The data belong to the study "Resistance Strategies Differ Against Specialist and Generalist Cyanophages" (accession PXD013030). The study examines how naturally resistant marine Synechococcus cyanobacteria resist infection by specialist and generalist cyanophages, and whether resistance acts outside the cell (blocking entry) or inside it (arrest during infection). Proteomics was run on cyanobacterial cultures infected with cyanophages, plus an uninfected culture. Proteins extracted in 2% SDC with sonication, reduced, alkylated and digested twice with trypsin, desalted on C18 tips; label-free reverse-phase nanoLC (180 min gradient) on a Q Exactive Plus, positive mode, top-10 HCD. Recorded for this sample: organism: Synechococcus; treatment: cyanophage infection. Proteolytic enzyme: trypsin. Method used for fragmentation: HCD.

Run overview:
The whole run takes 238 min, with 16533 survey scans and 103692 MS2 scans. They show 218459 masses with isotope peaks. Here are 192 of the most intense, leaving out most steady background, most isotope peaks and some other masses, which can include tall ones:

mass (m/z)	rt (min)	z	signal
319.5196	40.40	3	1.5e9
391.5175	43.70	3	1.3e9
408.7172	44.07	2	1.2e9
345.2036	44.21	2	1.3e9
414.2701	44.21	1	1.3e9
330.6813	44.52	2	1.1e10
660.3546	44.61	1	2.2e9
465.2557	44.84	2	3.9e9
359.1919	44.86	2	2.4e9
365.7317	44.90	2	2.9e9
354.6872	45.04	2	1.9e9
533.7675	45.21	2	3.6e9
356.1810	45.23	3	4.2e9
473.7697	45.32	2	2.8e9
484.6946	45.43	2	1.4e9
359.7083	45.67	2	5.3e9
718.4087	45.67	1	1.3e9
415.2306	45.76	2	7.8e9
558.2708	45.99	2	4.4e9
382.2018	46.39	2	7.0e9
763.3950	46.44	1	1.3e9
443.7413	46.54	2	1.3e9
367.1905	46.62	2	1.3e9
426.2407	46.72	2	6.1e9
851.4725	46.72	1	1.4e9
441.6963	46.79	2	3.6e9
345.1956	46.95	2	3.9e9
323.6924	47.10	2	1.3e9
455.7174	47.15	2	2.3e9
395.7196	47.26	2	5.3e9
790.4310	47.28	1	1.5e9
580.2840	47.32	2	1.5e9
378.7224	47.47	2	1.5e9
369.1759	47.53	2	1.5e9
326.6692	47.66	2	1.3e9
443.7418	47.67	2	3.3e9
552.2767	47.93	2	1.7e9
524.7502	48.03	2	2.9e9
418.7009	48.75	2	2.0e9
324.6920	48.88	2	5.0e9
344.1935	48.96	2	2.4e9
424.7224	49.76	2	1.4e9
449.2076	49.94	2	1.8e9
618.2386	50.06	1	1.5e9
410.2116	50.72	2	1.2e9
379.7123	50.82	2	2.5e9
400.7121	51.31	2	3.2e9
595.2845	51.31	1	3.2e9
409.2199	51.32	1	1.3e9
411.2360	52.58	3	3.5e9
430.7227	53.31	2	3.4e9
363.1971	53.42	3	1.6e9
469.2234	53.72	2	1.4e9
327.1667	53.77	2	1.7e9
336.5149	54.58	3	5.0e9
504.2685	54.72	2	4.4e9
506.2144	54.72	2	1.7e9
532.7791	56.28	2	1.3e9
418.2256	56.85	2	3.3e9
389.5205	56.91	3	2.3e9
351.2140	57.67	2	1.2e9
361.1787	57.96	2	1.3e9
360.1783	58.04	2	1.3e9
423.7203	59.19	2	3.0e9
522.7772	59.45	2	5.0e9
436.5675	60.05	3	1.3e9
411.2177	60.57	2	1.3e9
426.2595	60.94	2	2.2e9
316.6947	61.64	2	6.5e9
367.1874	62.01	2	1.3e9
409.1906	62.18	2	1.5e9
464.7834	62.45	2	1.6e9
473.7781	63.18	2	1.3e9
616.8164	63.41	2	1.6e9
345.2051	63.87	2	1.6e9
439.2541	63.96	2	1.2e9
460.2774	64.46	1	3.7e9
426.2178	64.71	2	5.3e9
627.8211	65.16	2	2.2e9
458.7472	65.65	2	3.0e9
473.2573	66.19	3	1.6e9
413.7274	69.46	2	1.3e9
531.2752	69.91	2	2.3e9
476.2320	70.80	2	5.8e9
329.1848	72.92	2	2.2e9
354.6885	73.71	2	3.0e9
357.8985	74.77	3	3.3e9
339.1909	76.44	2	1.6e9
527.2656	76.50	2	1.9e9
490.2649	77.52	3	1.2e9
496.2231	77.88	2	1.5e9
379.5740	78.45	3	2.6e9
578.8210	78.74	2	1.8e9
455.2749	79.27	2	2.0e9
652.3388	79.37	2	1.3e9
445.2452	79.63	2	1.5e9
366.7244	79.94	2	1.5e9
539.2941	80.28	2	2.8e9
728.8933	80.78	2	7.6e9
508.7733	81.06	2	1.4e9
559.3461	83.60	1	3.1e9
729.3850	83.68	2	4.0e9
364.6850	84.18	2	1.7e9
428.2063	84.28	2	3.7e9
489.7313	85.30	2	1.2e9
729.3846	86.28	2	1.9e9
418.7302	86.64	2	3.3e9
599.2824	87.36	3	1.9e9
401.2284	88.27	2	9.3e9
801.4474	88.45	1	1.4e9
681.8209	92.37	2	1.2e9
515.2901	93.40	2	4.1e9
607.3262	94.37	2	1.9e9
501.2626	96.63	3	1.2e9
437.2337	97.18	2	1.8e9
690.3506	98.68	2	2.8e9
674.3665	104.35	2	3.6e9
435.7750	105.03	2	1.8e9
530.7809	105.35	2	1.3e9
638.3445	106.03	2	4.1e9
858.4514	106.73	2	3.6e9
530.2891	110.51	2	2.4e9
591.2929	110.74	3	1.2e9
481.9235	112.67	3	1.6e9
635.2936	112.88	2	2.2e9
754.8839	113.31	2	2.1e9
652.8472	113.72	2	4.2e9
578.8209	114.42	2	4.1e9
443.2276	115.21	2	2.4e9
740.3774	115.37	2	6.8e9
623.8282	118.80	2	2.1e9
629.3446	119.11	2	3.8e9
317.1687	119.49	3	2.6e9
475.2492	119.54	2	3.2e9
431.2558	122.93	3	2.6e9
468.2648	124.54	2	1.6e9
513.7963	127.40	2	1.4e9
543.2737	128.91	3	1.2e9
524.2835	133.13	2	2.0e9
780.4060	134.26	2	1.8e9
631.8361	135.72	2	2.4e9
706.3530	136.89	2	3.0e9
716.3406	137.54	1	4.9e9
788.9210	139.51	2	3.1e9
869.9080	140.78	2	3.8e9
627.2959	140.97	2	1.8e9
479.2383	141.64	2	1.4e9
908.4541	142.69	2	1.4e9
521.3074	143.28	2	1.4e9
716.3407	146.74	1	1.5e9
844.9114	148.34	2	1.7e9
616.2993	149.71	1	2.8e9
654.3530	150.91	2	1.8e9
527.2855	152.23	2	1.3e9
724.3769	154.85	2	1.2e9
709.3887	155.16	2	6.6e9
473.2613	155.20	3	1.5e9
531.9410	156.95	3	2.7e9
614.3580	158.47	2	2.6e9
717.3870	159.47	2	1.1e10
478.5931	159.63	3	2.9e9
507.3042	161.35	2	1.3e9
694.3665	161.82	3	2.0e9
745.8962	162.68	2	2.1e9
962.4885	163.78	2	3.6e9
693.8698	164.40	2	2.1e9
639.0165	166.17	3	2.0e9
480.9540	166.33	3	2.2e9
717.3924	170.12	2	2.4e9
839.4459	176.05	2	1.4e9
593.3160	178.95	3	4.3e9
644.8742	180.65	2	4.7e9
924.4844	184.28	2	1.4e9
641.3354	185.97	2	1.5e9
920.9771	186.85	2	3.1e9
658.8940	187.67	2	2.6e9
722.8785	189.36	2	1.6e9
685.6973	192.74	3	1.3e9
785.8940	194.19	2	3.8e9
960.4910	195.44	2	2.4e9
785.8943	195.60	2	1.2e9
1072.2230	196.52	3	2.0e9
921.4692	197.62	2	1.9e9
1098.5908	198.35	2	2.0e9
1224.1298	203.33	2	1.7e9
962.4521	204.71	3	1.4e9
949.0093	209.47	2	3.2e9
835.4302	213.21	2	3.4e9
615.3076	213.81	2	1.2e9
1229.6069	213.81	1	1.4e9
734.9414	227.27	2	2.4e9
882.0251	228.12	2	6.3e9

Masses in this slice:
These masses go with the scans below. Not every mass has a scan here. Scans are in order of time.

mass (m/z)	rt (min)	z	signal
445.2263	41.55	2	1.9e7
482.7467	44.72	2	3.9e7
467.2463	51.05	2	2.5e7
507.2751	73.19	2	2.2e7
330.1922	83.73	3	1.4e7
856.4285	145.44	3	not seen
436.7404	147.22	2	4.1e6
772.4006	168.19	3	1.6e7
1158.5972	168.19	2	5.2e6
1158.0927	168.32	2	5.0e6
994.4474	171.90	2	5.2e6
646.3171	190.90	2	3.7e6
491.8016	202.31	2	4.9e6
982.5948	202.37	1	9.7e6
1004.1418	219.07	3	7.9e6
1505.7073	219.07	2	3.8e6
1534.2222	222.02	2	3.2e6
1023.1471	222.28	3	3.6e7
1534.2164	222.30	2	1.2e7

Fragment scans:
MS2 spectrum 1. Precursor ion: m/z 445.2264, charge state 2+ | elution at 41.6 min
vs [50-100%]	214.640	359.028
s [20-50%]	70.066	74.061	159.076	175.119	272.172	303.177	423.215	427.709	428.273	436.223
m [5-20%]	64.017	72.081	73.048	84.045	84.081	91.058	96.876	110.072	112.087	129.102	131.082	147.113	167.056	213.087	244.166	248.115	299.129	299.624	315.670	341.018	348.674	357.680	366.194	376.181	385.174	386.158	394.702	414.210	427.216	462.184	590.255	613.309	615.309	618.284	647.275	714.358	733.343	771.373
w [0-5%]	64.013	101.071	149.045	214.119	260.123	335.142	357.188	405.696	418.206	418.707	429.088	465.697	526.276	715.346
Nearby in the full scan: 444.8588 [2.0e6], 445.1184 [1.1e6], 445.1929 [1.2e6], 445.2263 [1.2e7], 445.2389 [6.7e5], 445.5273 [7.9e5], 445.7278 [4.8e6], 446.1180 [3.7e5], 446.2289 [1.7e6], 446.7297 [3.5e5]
Rank 1: TGTSDRPR (99%)
Annotation: {"175.12": "y1", "272.17": "y2", "428.27": "y3", "315.67": "y5++", "366.19": "y6++", "394.70": "y7++", "159.08": "b2", "260.12": "b3", "462.18": "b5", "618.28": "b6", "526.28": "y4-NH3", "613.31": "y5-NH3", "714.36": "y6-NH3", "357.19": "y6-H2O++", "357.68": "y6-NH3++", "771.37": "y7-NH3", "74.06": "a1", "131.08": "a2", "436.22": "precursor-H2O++", "70.07": "imm. P", "112.09": "imm. R-NH3"}

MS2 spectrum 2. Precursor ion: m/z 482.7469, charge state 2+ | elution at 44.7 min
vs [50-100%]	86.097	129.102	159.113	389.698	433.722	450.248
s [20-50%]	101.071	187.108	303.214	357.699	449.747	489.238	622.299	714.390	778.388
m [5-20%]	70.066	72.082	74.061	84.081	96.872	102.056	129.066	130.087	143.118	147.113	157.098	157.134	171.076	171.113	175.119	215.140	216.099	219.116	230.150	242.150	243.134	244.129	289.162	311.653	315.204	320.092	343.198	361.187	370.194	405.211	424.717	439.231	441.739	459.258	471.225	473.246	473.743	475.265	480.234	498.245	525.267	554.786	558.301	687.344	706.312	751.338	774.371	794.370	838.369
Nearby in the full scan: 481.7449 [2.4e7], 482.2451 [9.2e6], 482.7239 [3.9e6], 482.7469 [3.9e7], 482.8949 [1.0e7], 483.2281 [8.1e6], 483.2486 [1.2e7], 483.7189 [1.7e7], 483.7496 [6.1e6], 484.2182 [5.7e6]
Rank 1: SVGVM[+15.9949]GDKR (99%)
Annotation: {"175.12": "y1", "303.21": "y2", "475.27": "y4", "622.30": "y5", "311.65": "y5++", "361.19": "y6++", "778.39": "y7", "389.70": "y7++", "439.23": "y8++", "187.11": "b2", "244.13": "b3", "343.20": "b4", "558.30": "y5-CH4SO", "714.39": "y7-CH4SO", "357.70": "y7-CH4SO++", "159.11": "a2", "315.20": "a4", "473.74": "precursor-H2O++", "320.09": "internal M[+15.9949]GD", "72.08": "imm. V", "84.08": "imm. K-NH3"}

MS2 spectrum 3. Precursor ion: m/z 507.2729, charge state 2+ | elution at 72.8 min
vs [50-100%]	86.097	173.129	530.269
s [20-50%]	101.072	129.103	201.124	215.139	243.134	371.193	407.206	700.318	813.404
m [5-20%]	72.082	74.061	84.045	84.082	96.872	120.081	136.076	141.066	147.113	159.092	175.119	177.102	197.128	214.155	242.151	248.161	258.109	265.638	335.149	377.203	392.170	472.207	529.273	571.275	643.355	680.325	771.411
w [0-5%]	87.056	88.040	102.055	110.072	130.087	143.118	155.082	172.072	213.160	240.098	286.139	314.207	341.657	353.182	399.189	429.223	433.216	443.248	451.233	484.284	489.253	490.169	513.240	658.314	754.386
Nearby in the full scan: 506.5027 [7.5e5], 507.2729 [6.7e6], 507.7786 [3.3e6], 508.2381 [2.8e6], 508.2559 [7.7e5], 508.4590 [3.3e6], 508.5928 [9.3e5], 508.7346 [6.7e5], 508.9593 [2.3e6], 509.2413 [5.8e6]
Rank 1: LEQLPGSNR (99%)
Annotation: {"175.12": "y1", "433.22": "y4", "530.27": "y5", "265.64": "y5++", "643.36": "y6", "771.41": "y7", "243.13": "b2", "371.19": "b3", "513.24": "y5-NH3", "754.39": "y7-NH3", "377.20": "y7-H2O++", "353.18": "b3-H2O", "215.14": "a2", "155.08": "internal PG", "214.16": "internal QL-CO", "240.10": "internal EQ-H2O", "242.15": "internal QL", "258.11": "internal EQ", "84.05": "imm. E-H2O", "86.10": "imm. L/I", "87.06": "imm. N", "101.07": "imm. Q", "102.06": "imm. E"}

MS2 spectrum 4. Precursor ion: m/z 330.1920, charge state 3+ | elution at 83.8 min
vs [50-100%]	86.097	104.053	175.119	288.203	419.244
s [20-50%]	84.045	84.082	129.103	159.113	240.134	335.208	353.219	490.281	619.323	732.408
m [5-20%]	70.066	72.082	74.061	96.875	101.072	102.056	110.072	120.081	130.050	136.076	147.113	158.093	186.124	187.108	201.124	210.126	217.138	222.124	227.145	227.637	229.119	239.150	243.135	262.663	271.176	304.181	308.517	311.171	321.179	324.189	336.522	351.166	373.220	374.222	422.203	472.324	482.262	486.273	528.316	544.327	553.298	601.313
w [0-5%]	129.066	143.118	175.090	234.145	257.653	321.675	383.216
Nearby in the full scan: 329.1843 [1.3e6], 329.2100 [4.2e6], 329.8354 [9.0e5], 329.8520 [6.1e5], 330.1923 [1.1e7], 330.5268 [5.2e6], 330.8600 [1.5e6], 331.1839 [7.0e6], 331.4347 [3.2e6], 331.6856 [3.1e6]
Rank 1: QKLEAMLR (99%)
Annotation: {"175.12": "y1", "288.20": "y2", "419.24": "y3", "210.13": "y3++", "490.28": "y4", "619.32": "y5", "732.41": "y6", "158.09": "y1-NH3", "271.18": "y2-NH3", "601.31": "y5-H2O", "239.15": "b2-H2O", "240.13": "b2-NH3", "353.22": "b3-NH3", "482.26": "b4-NH3", "553.30": "b5-NH3", "101.07": "a1", "324.19": "precursor-H2O+++", "243.14": "internal LE", "84.05": "imm. E-H2O", "84.08": "imm. K-NH3", "86.10": "imm. L/I", "102.06": "imm. E", "104.05": "imm. M"}

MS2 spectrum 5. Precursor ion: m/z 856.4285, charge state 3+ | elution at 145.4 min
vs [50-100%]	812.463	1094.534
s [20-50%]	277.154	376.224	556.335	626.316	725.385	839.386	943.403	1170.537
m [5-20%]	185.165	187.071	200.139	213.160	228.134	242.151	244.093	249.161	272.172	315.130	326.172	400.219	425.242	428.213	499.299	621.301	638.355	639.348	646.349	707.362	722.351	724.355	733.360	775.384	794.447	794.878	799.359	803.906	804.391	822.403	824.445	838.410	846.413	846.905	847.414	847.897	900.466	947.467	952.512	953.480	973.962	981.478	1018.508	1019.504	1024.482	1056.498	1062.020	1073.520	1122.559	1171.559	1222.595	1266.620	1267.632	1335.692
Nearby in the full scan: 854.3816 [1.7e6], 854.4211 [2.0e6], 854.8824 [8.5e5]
Rank 1: no reliable match

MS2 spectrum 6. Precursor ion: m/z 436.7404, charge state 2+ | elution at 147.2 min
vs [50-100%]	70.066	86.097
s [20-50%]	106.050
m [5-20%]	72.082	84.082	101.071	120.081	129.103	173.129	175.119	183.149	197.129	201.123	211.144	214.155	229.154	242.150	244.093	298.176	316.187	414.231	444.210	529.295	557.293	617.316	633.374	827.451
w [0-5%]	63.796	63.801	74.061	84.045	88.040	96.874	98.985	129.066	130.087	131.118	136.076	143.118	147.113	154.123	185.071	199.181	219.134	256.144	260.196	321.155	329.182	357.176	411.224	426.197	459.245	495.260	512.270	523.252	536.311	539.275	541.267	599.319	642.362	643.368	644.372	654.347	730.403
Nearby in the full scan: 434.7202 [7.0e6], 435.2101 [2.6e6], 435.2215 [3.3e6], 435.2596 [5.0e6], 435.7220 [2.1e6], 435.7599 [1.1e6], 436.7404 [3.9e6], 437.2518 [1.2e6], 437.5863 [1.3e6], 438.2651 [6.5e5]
Rank 1: SLQDLPLS (99%)
Annotation: {"106.05": "y1", "219.13": "y2", "316.19": "y3", "201.12": "b2", "329.18": "b3", "444.21": "b4", "557.29": "b5", "654.35": "b6", "88.04": "y1-H2O", "298.18": "y3-H2O", "426.20": "b4-H2O", "173.13": "a2", "529.30": "a5", "183.15": "internal LP-CO", "211.14": "internal LP", "214.16": "internal LQ-CO", "242.15": "internal LQ", "244.09": "internal QD", "357.18": "internal LQD", "70.07": "imm. P", "84.05": "imm. Q-NH3", "86.10": "imm. L/I", "101.07": "imm. Q"}

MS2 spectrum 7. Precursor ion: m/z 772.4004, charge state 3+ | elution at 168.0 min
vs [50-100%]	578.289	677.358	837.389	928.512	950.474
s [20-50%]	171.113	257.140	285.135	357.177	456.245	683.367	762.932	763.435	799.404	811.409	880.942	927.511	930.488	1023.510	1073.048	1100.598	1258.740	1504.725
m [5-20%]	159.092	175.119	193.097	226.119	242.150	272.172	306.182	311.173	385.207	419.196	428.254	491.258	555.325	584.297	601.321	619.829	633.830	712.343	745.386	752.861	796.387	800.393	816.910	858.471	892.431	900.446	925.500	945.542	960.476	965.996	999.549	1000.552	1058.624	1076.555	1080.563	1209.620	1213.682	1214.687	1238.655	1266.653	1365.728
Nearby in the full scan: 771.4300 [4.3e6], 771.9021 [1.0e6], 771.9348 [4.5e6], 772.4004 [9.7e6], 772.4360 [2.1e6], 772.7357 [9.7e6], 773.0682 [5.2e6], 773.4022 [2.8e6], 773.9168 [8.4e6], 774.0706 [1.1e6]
Rank 1: VAVDAVGAKPGDWVIC[+57.0215]VSSSAAR (99%)
Annotation: {"175.12": "y1", "491.26": "y5", "578.29": "y6", "677.36": "y7", "837.39": "y8", "419.20": "y8++", "950.47": "y9", "1504.73": "y14", "752.86": "y14++", "816.91": "y15++", "880.94": "y17++", "930.49": "y18++", "966.00": "y19++", "1023.51": "y20++", "1073.05": "y21++", "171.11": "b2", "385.21": "b4", "456.25": "b5", "683.37": "b8", "1080.56": "b12", "1266.65": "b13", "633.83": "b13++", "1365.73": "b14", "811.41": "b16-NH3++", "428.25": "a5", "1238.66": "a13", "357.18": "internal AVDA", "159.09": "imm. W"}

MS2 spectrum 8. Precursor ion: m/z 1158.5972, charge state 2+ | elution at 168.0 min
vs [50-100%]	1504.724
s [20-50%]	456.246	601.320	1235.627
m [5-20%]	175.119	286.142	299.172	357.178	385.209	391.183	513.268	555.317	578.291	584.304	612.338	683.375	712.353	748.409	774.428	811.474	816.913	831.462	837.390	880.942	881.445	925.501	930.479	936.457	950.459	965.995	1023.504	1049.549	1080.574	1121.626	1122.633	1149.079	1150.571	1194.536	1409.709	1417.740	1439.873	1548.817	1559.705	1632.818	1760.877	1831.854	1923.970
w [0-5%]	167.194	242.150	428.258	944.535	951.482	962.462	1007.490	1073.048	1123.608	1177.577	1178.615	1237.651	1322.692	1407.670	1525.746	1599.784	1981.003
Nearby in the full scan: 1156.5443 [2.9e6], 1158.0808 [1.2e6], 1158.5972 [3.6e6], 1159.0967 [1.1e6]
Rank 1: VAVDAVGAKPGDWVIC[+57.0215]VSSSAAR at M+1 (99%)
Annotation: {"175.12": "y1", "578.29": "y6", "837.39": "y8", "1049.55": "y10", "1235.63": "y11", "1407.67": "y13", "1504.72": "y14", "1632.82": "y15", "816.91": "y15++", "1760.88": "y17", "880.94": "y17++", "930.48": "y18++", "966.00": "y19++", "1023.50": "y20++", "1073.05": "y21++", "385.21": "b4", "456.25": "b5", "555.32": "b6", "612.34": "b7", "683.38": "b8", "811.47": "b9", "1080.57": "b12", "1981.00": "b20-H2O", "286.14": "internal AVD", "299.17": "internal AVGA", "357.18": "internal AVDA", "881.45": "y17++ 13C"}

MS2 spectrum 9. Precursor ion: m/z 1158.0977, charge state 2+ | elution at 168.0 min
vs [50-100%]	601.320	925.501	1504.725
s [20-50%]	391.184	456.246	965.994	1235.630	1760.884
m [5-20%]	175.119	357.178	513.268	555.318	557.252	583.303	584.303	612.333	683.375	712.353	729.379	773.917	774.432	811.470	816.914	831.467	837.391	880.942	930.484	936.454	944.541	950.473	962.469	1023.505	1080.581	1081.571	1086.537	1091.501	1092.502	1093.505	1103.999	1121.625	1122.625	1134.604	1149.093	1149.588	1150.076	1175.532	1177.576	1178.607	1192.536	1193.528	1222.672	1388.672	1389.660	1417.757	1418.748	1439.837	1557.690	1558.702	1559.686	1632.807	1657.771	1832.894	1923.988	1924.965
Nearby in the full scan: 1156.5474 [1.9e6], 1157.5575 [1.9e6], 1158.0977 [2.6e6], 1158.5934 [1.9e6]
The same neutral mass as scan 7, at another charge and at about the same time. Shared peaks include scan 7's y8, y9, y14, y15++, y17++, y18++, y19++ and y20++.
Rank 1: VAVDAVGAKPGDWVIC[+57.0215]VSSSAAR (99%)
Annotation: {"175.12": "y1", "837.39": "y8", "950.47": "y9", "1235.63": "y11", "1504.73": "y14", "1632.81": "y15", "816.91": "y15++", "1760.88": "y17", "880.94": "y17++", "930.48": "y18++", "965.99": "y19++", "1023.51": "y20++", "456.25": "b5", "555.32": "b6", "612.33": "b7", "683.38": "b8", "811.47": "b9", "1080.58": "b12", "1389.66": "y13-H2O", "1149.09": "precursor-H2O++", "1149.59": "precursor-NH3++", "357.18": "internal AVDA"}

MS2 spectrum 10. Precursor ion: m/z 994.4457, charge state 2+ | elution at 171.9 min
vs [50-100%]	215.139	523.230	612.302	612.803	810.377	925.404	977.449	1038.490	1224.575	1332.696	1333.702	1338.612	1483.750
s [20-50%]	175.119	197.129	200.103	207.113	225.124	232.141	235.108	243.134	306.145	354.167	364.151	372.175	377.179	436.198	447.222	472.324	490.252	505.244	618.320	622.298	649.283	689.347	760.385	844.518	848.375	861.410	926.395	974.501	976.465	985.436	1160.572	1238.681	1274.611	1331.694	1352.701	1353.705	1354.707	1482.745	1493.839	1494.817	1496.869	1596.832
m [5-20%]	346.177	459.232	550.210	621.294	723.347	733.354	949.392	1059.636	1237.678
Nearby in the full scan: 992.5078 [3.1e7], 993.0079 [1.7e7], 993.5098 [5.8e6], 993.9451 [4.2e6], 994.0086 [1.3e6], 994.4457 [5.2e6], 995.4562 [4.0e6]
Rank 1: AYEEGVNWLDSTVSGM[+15.9949]GR at M+1 (99%)
Annotation: {"175.12": "y1", "232.14": "y2", "436.20": "y4", "523.23": "y5", "622.30": "y6", "723.35": "y7", "810.38": "y8", "925.40": "y9", "1038.49": "y10", "1224.58": "y11", "1338.61": "y12", "235.11": "b2", "364.15": "b3", "550.21": "b5", "649.28": "b6", "459.23": "y5-CH4SO", "861.41": "y9-CH4SO", "1160.57": "y11-CH4SO", "1274.61": "y12-CH4SO", "207.11": "a2", "985.44": "precursor-NH3++"}

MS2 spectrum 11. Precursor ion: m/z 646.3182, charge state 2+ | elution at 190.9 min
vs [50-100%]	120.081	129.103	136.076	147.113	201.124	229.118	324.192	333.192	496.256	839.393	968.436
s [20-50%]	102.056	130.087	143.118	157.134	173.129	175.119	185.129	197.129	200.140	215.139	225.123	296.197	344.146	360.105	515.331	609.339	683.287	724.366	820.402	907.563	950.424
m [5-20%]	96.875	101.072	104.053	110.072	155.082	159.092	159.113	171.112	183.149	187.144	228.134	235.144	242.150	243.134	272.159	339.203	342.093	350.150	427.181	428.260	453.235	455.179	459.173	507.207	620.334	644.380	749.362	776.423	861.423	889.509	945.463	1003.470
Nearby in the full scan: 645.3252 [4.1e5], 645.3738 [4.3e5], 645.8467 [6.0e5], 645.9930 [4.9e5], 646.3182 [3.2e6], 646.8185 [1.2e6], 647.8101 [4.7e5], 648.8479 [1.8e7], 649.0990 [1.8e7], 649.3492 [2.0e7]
Rank 1: [-17.0265]-QLVEDDIYWK (99%)
Annotation: {"147.11": "y1", "333.19": "y2", "496.26": "y3", "609.34": "y4", "724.37": "y5", "839.39": "y6", "968.44": "y7", "225.12": "b2", "324.19": "b3", "453.24": "b4", "683.29": "b6", "129.10": "y1-H2O", "130.09": "y1-NH3", "950.42": "y7-H2O", "197.13": "a2", "296.20": "a3", "201.12": "internal VE-CO", "229.12": "internal VE", "342.09": "internal EDD-H2O", "344.15": "internal VED", "350.15": "internal YW", "360.11": "internal EDD", "459.17": "internal VEDD", "507.21": "internal DDIY", "101.07": "imm. Q", "102.06": "imm. E", "136.08": "imm. Y", "159.09": "imm. W"}

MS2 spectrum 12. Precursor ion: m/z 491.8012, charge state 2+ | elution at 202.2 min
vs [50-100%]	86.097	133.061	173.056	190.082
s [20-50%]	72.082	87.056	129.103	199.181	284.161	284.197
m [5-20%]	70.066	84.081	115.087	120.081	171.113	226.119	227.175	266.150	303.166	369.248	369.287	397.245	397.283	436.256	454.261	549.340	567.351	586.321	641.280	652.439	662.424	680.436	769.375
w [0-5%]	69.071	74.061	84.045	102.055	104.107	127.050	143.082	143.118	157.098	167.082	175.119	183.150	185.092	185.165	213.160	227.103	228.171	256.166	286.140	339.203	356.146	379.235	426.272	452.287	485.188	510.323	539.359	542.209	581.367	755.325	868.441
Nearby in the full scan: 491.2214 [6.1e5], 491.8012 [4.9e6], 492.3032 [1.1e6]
Rank 1: ILGLPSVIGN (99%)
Annotation: {"133.06": "y1", "190.08": "y2", "303.17": "y3", "586.32": "y6", "227.18": "b2", "284.20": "b3", "397.28": "b4", "581.37": "b6", "680.44": "b7", "173.06": "y2-NH3", "286.14": "y3-NH3", "662.42": "b7-H2O", "199.18": "a2", "369.29": "a4", "652.44": "a7", "143.12": "internal LG-CO", "157.10": "internal PS-CO", "167.08": "internal PS-H2O", "171.11": "internal LG", "185.09": "internal PS", "185.17": "internal VI-CO", "213.16": "internal VI", "266.15": "internal PSV-H2O", "284.16": "internal PSV", "397.25": "internal LPSV", "70.07": "imm. P", "72.08": "imm. V", "86.10": "imm. L/I", "87.06": "imm. N"}

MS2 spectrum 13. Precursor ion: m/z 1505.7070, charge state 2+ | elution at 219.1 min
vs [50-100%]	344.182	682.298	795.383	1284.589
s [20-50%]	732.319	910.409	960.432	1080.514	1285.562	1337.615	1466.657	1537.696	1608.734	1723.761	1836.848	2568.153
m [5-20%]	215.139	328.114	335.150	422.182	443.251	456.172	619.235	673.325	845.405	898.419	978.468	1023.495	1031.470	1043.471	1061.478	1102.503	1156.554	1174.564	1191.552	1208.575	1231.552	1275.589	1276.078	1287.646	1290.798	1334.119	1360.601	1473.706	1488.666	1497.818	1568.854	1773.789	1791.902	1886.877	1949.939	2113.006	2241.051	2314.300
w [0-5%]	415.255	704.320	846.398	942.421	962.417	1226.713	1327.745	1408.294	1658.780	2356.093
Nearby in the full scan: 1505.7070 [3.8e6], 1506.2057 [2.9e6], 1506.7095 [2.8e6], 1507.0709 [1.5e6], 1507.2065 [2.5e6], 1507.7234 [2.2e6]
Rank 1: TIEVPDDQYILDAAEEQGIDLPYSC[+57.0215]R (99%)
Annotation: {"335.15": "y2", "422.18": "y3", "682.30": "y5", "795.38": "y6", "910.41": "y7", "1023.50": "y8", "1080.51": "y9", "1208.58": "y10", "1337.62": "y11", "1466.66": "y12", "1537.70": "y13", "1608.73": "y14", "1723.76": "y15", "1836.85": "y16", "1949.94": "y17", "2113.01": "y18", "2241.05": "y19", "2356.09": "y20", "2568.15": "y22", "1284.59": "y22++", "1334.12": "y23++", "215.14": "b2", "344.18": "b3", "443.25": "b4", "898.42": "b8", "1061.48": "b9", "1174.56": "b10", "1287.65": "b11", "1473.71": "b13", "1191.55": "y10-NH3", "1275.59": "y22-H2O++", "1276.08": "y22-NH3++", "1043.47": "b9-H2O", "1156.55": "b10-H2O", "415.26": "a4", "328.11": "internal PDD", "456.17": "internal PDDQ", "619.24": "internal PDDQY", "732.32": "internal PDDQYI"}

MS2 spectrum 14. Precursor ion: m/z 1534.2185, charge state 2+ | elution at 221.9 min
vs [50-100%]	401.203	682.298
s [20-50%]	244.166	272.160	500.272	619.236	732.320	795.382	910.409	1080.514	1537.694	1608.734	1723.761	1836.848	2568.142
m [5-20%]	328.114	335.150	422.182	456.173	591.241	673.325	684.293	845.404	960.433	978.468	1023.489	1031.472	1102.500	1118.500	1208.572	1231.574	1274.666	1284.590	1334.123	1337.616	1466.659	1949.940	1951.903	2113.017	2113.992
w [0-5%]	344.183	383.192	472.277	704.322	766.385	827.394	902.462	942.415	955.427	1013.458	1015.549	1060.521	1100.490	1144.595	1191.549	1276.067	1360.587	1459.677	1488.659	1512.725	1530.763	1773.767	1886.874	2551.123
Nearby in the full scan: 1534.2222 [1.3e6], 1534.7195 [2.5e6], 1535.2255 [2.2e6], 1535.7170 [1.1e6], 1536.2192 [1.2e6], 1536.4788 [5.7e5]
Against scan 13, the neutral mass is about 57.02 Da heavier. The peaks in common include that scan's y13, y14, y15, y16, y17, y22, y22++ and y23++. Moved by the same mass: scan 13's b2 to 272.16, b3 to 401.20, b4 to 500.27, b9 to 1118.50, b10 to 1231.57.
Rank 1: [+57.0215]-TIEVPDDQYILDAAEEQGIDLPYSC[+57.0215]R (65%)
Annotation: {"335.15": "y2", "422.18": "y3", "682.30": "y5", "795.38": "y6", "910.41": "y7", "1023.49": "y8", "1080.51": "y9", "1208.57": "y10", "1337.62": "y11", "1466.66": "y12", "1537.69": "y13", "1608.73": "y14", "1723.76": "y15", "1836.85": "y16", "1949.94": "y17", "2568.14": "y22", "1284.59": "y22++", "1334.12": "y23++", "272.16": "b2", "401.20": "b3", "500.27": "b4", "1118.50": "b9", "1231.57": "b10", "1191.55": "y10-NH3", "2551.12": "y22-NH3", "1276.07": "y22-NH3++", "383.19": "b3-H2O", "1100.49": "b9-H2O", "1512.73": "b13-H2O", "244.17": "a2", "472.28": "a4", "328.11": "internal PDD", "456.17": "internal PDDQ", "619.24": "internal PDDQY", "732.32": "internal PDDQYI"}

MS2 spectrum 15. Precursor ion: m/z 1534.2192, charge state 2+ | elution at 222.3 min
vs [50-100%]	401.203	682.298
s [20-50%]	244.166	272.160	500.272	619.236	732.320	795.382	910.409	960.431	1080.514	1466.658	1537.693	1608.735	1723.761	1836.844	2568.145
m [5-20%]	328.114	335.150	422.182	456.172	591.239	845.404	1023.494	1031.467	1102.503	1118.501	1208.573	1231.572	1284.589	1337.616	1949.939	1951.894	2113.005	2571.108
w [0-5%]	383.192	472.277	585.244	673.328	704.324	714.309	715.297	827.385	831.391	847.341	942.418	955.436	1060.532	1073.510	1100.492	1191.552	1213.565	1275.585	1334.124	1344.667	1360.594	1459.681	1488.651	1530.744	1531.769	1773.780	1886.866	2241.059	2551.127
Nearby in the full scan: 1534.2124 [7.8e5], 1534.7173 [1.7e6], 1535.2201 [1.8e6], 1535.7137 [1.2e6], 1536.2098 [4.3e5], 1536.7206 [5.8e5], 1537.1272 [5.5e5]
Against scan 13, this peptide measures about 57.02 Da heavier. Recurring here: scan 13's y15, y16, y17, y18, y19, y22, y22++ and y23++. Shifted by that mass: that scan's b2 to 272.16, b3 to 401.20, b4 to 500.27, b8 to 955.44, b9 to 1118.50.
Rank 1: [+57.0215]-TIEVPDDQYILDAAEEQGIDLPYSC[+57.0215]R (65%)
Annotation: {"335.15": "y2", "422.18": "y3", "585.24": "y4", "682.30": "y5", "795.38": "y6", "910.41": "y7", "1023.49": "y8", "1080.51": "y9", "1208.57": "y10", "1337.62": "y11", "1466.66": "y12", "1537.69": "y13", "1608.74": "y14", "1723.76": "y15", "1836.84": "y16", "1949.94": "y17", "2113.01": "y18", "2241.06": "y19", "2568.15": "y22", "1284.59": "y22++", "1334.12": "y23++", "272.16": "b2", "401.20": "b3", "500.27": "b4", "827.39": "b7", "955.44": "b8", "1118.50": "b9", "1344.67": "b11", "1530.74": "b13", "1191.55": "y10-NH3", "2551.13": "y22-NH3", "1275.59": "y22-H2O++", "383.19": "b3-H2O", "1100.49": "b9-H2O", "1213.57": "b10-H2O", "244.17": "a2", "472.28": "a4", "328.11": "internal PDD", "456.17": "internal PDDQ", "619.24": "internal PDDQY", "732.32": "internal PDDQYI"}

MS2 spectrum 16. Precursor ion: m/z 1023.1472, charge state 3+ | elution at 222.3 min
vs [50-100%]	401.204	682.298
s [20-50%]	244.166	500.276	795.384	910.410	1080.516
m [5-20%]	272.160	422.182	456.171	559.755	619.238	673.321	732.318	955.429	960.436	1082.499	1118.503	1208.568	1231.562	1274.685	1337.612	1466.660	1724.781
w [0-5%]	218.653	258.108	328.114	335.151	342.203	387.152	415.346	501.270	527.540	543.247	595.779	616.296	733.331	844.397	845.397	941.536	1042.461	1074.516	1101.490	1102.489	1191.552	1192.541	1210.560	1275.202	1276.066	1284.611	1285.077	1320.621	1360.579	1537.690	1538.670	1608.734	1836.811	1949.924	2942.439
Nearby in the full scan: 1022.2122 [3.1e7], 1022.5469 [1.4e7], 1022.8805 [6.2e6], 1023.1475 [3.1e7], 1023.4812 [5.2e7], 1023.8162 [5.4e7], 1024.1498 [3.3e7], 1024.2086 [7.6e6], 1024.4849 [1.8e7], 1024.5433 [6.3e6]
Against scan 13, the neutral mass is about 57.02 Da heavier. The peaks in common include scan 13's y7, y9, y10, y11, y12, y13, y14 and y17. Moved by the same mass: scan 13's b2 to 272.16, b3 to 401.20, b4 to 500.28, b8 to 955.43, b9 to 1118.50.
Rank 1: [+57.0215]-TIEVPDDQYILDAAEEQGIDLPYSC[+57.0215]R (70%)
Annotation: {"335.15": "y2", "422.18": "y3", "682.30": "y5", "795.38": "y6", "910.41": "y7", "1080.52": "y9", "1208.57": "y10", "1337.61": "y11", "1466.66": "y12", "1537.69": "y13", "1608.73": "y14", "1949.92": "y17", "272.16": "b2", "401.20": "b3", "500.28": "b4", "955.43": "b8", "1118.50": "b9", "1191.55": "y10-NH3", "595.78": "y10-H2O++", "1276.07": "y22-NH3++", "244.17": "a2", "258.11": "internal EQ", "328.11": "internal PDD", "342.20": "internal IEV", "387.15": "internal EEQ", "456.17": "internal PDDQ", "619.24": "internal PDDQY", "732.32": "internal PDDQYI"}

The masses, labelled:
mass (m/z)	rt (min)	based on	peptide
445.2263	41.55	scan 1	TGTSDRPR
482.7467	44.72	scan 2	SVGVM[+15.9949]GDKR
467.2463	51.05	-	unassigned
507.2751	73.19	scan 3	LEQLPGSNR
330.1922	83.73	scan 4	QKLEAMLR
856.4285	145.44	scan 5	unassigned
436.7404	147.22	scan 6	SLQDLPLS
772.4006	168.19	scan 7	VAVDAVGAKPGDWVIC[+57.0215]VSSSAAR
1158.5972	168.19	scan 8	VAVDAVGAKPGDWVIC[+57.0215]VSSSAAR at M+1
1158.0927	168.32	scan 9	VAVDAVGAKPGDWVIC[+57.0215]VSSSAAR
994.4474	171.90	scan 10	AYEEGVNWLDSTVSGM[+15.9949]GR at M+1
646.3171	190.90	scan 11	[-17.0265]-QLVEDDIYWK
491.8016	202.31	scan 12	ILGLPSVIGN
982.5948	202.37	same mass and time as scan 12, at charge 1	ILGLPSVIGN
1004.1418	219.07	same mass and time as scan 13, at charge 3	TIEVPDDQYILDAAEEQGIDLPYSC[+57.0215]R
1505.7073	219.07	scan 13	TIEVPDDQYILDAAEEQGIDLPYSC[+57.0215]R
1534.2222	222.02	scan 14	[+57.0215]-TIEVPDDQYILDAAEEQGIDLPYSC[+57.0215]R (uncertain)
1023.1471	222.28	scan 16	[+57.0215]-TIEVPDDQYILDAAEEQGIDLPYSC[+57.0215]R (uncertain)
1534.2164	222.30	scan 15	[+57.0215]-TIEVPDDQYILDAAEEQGIDLPYSC[+57.0215]R (uncertain)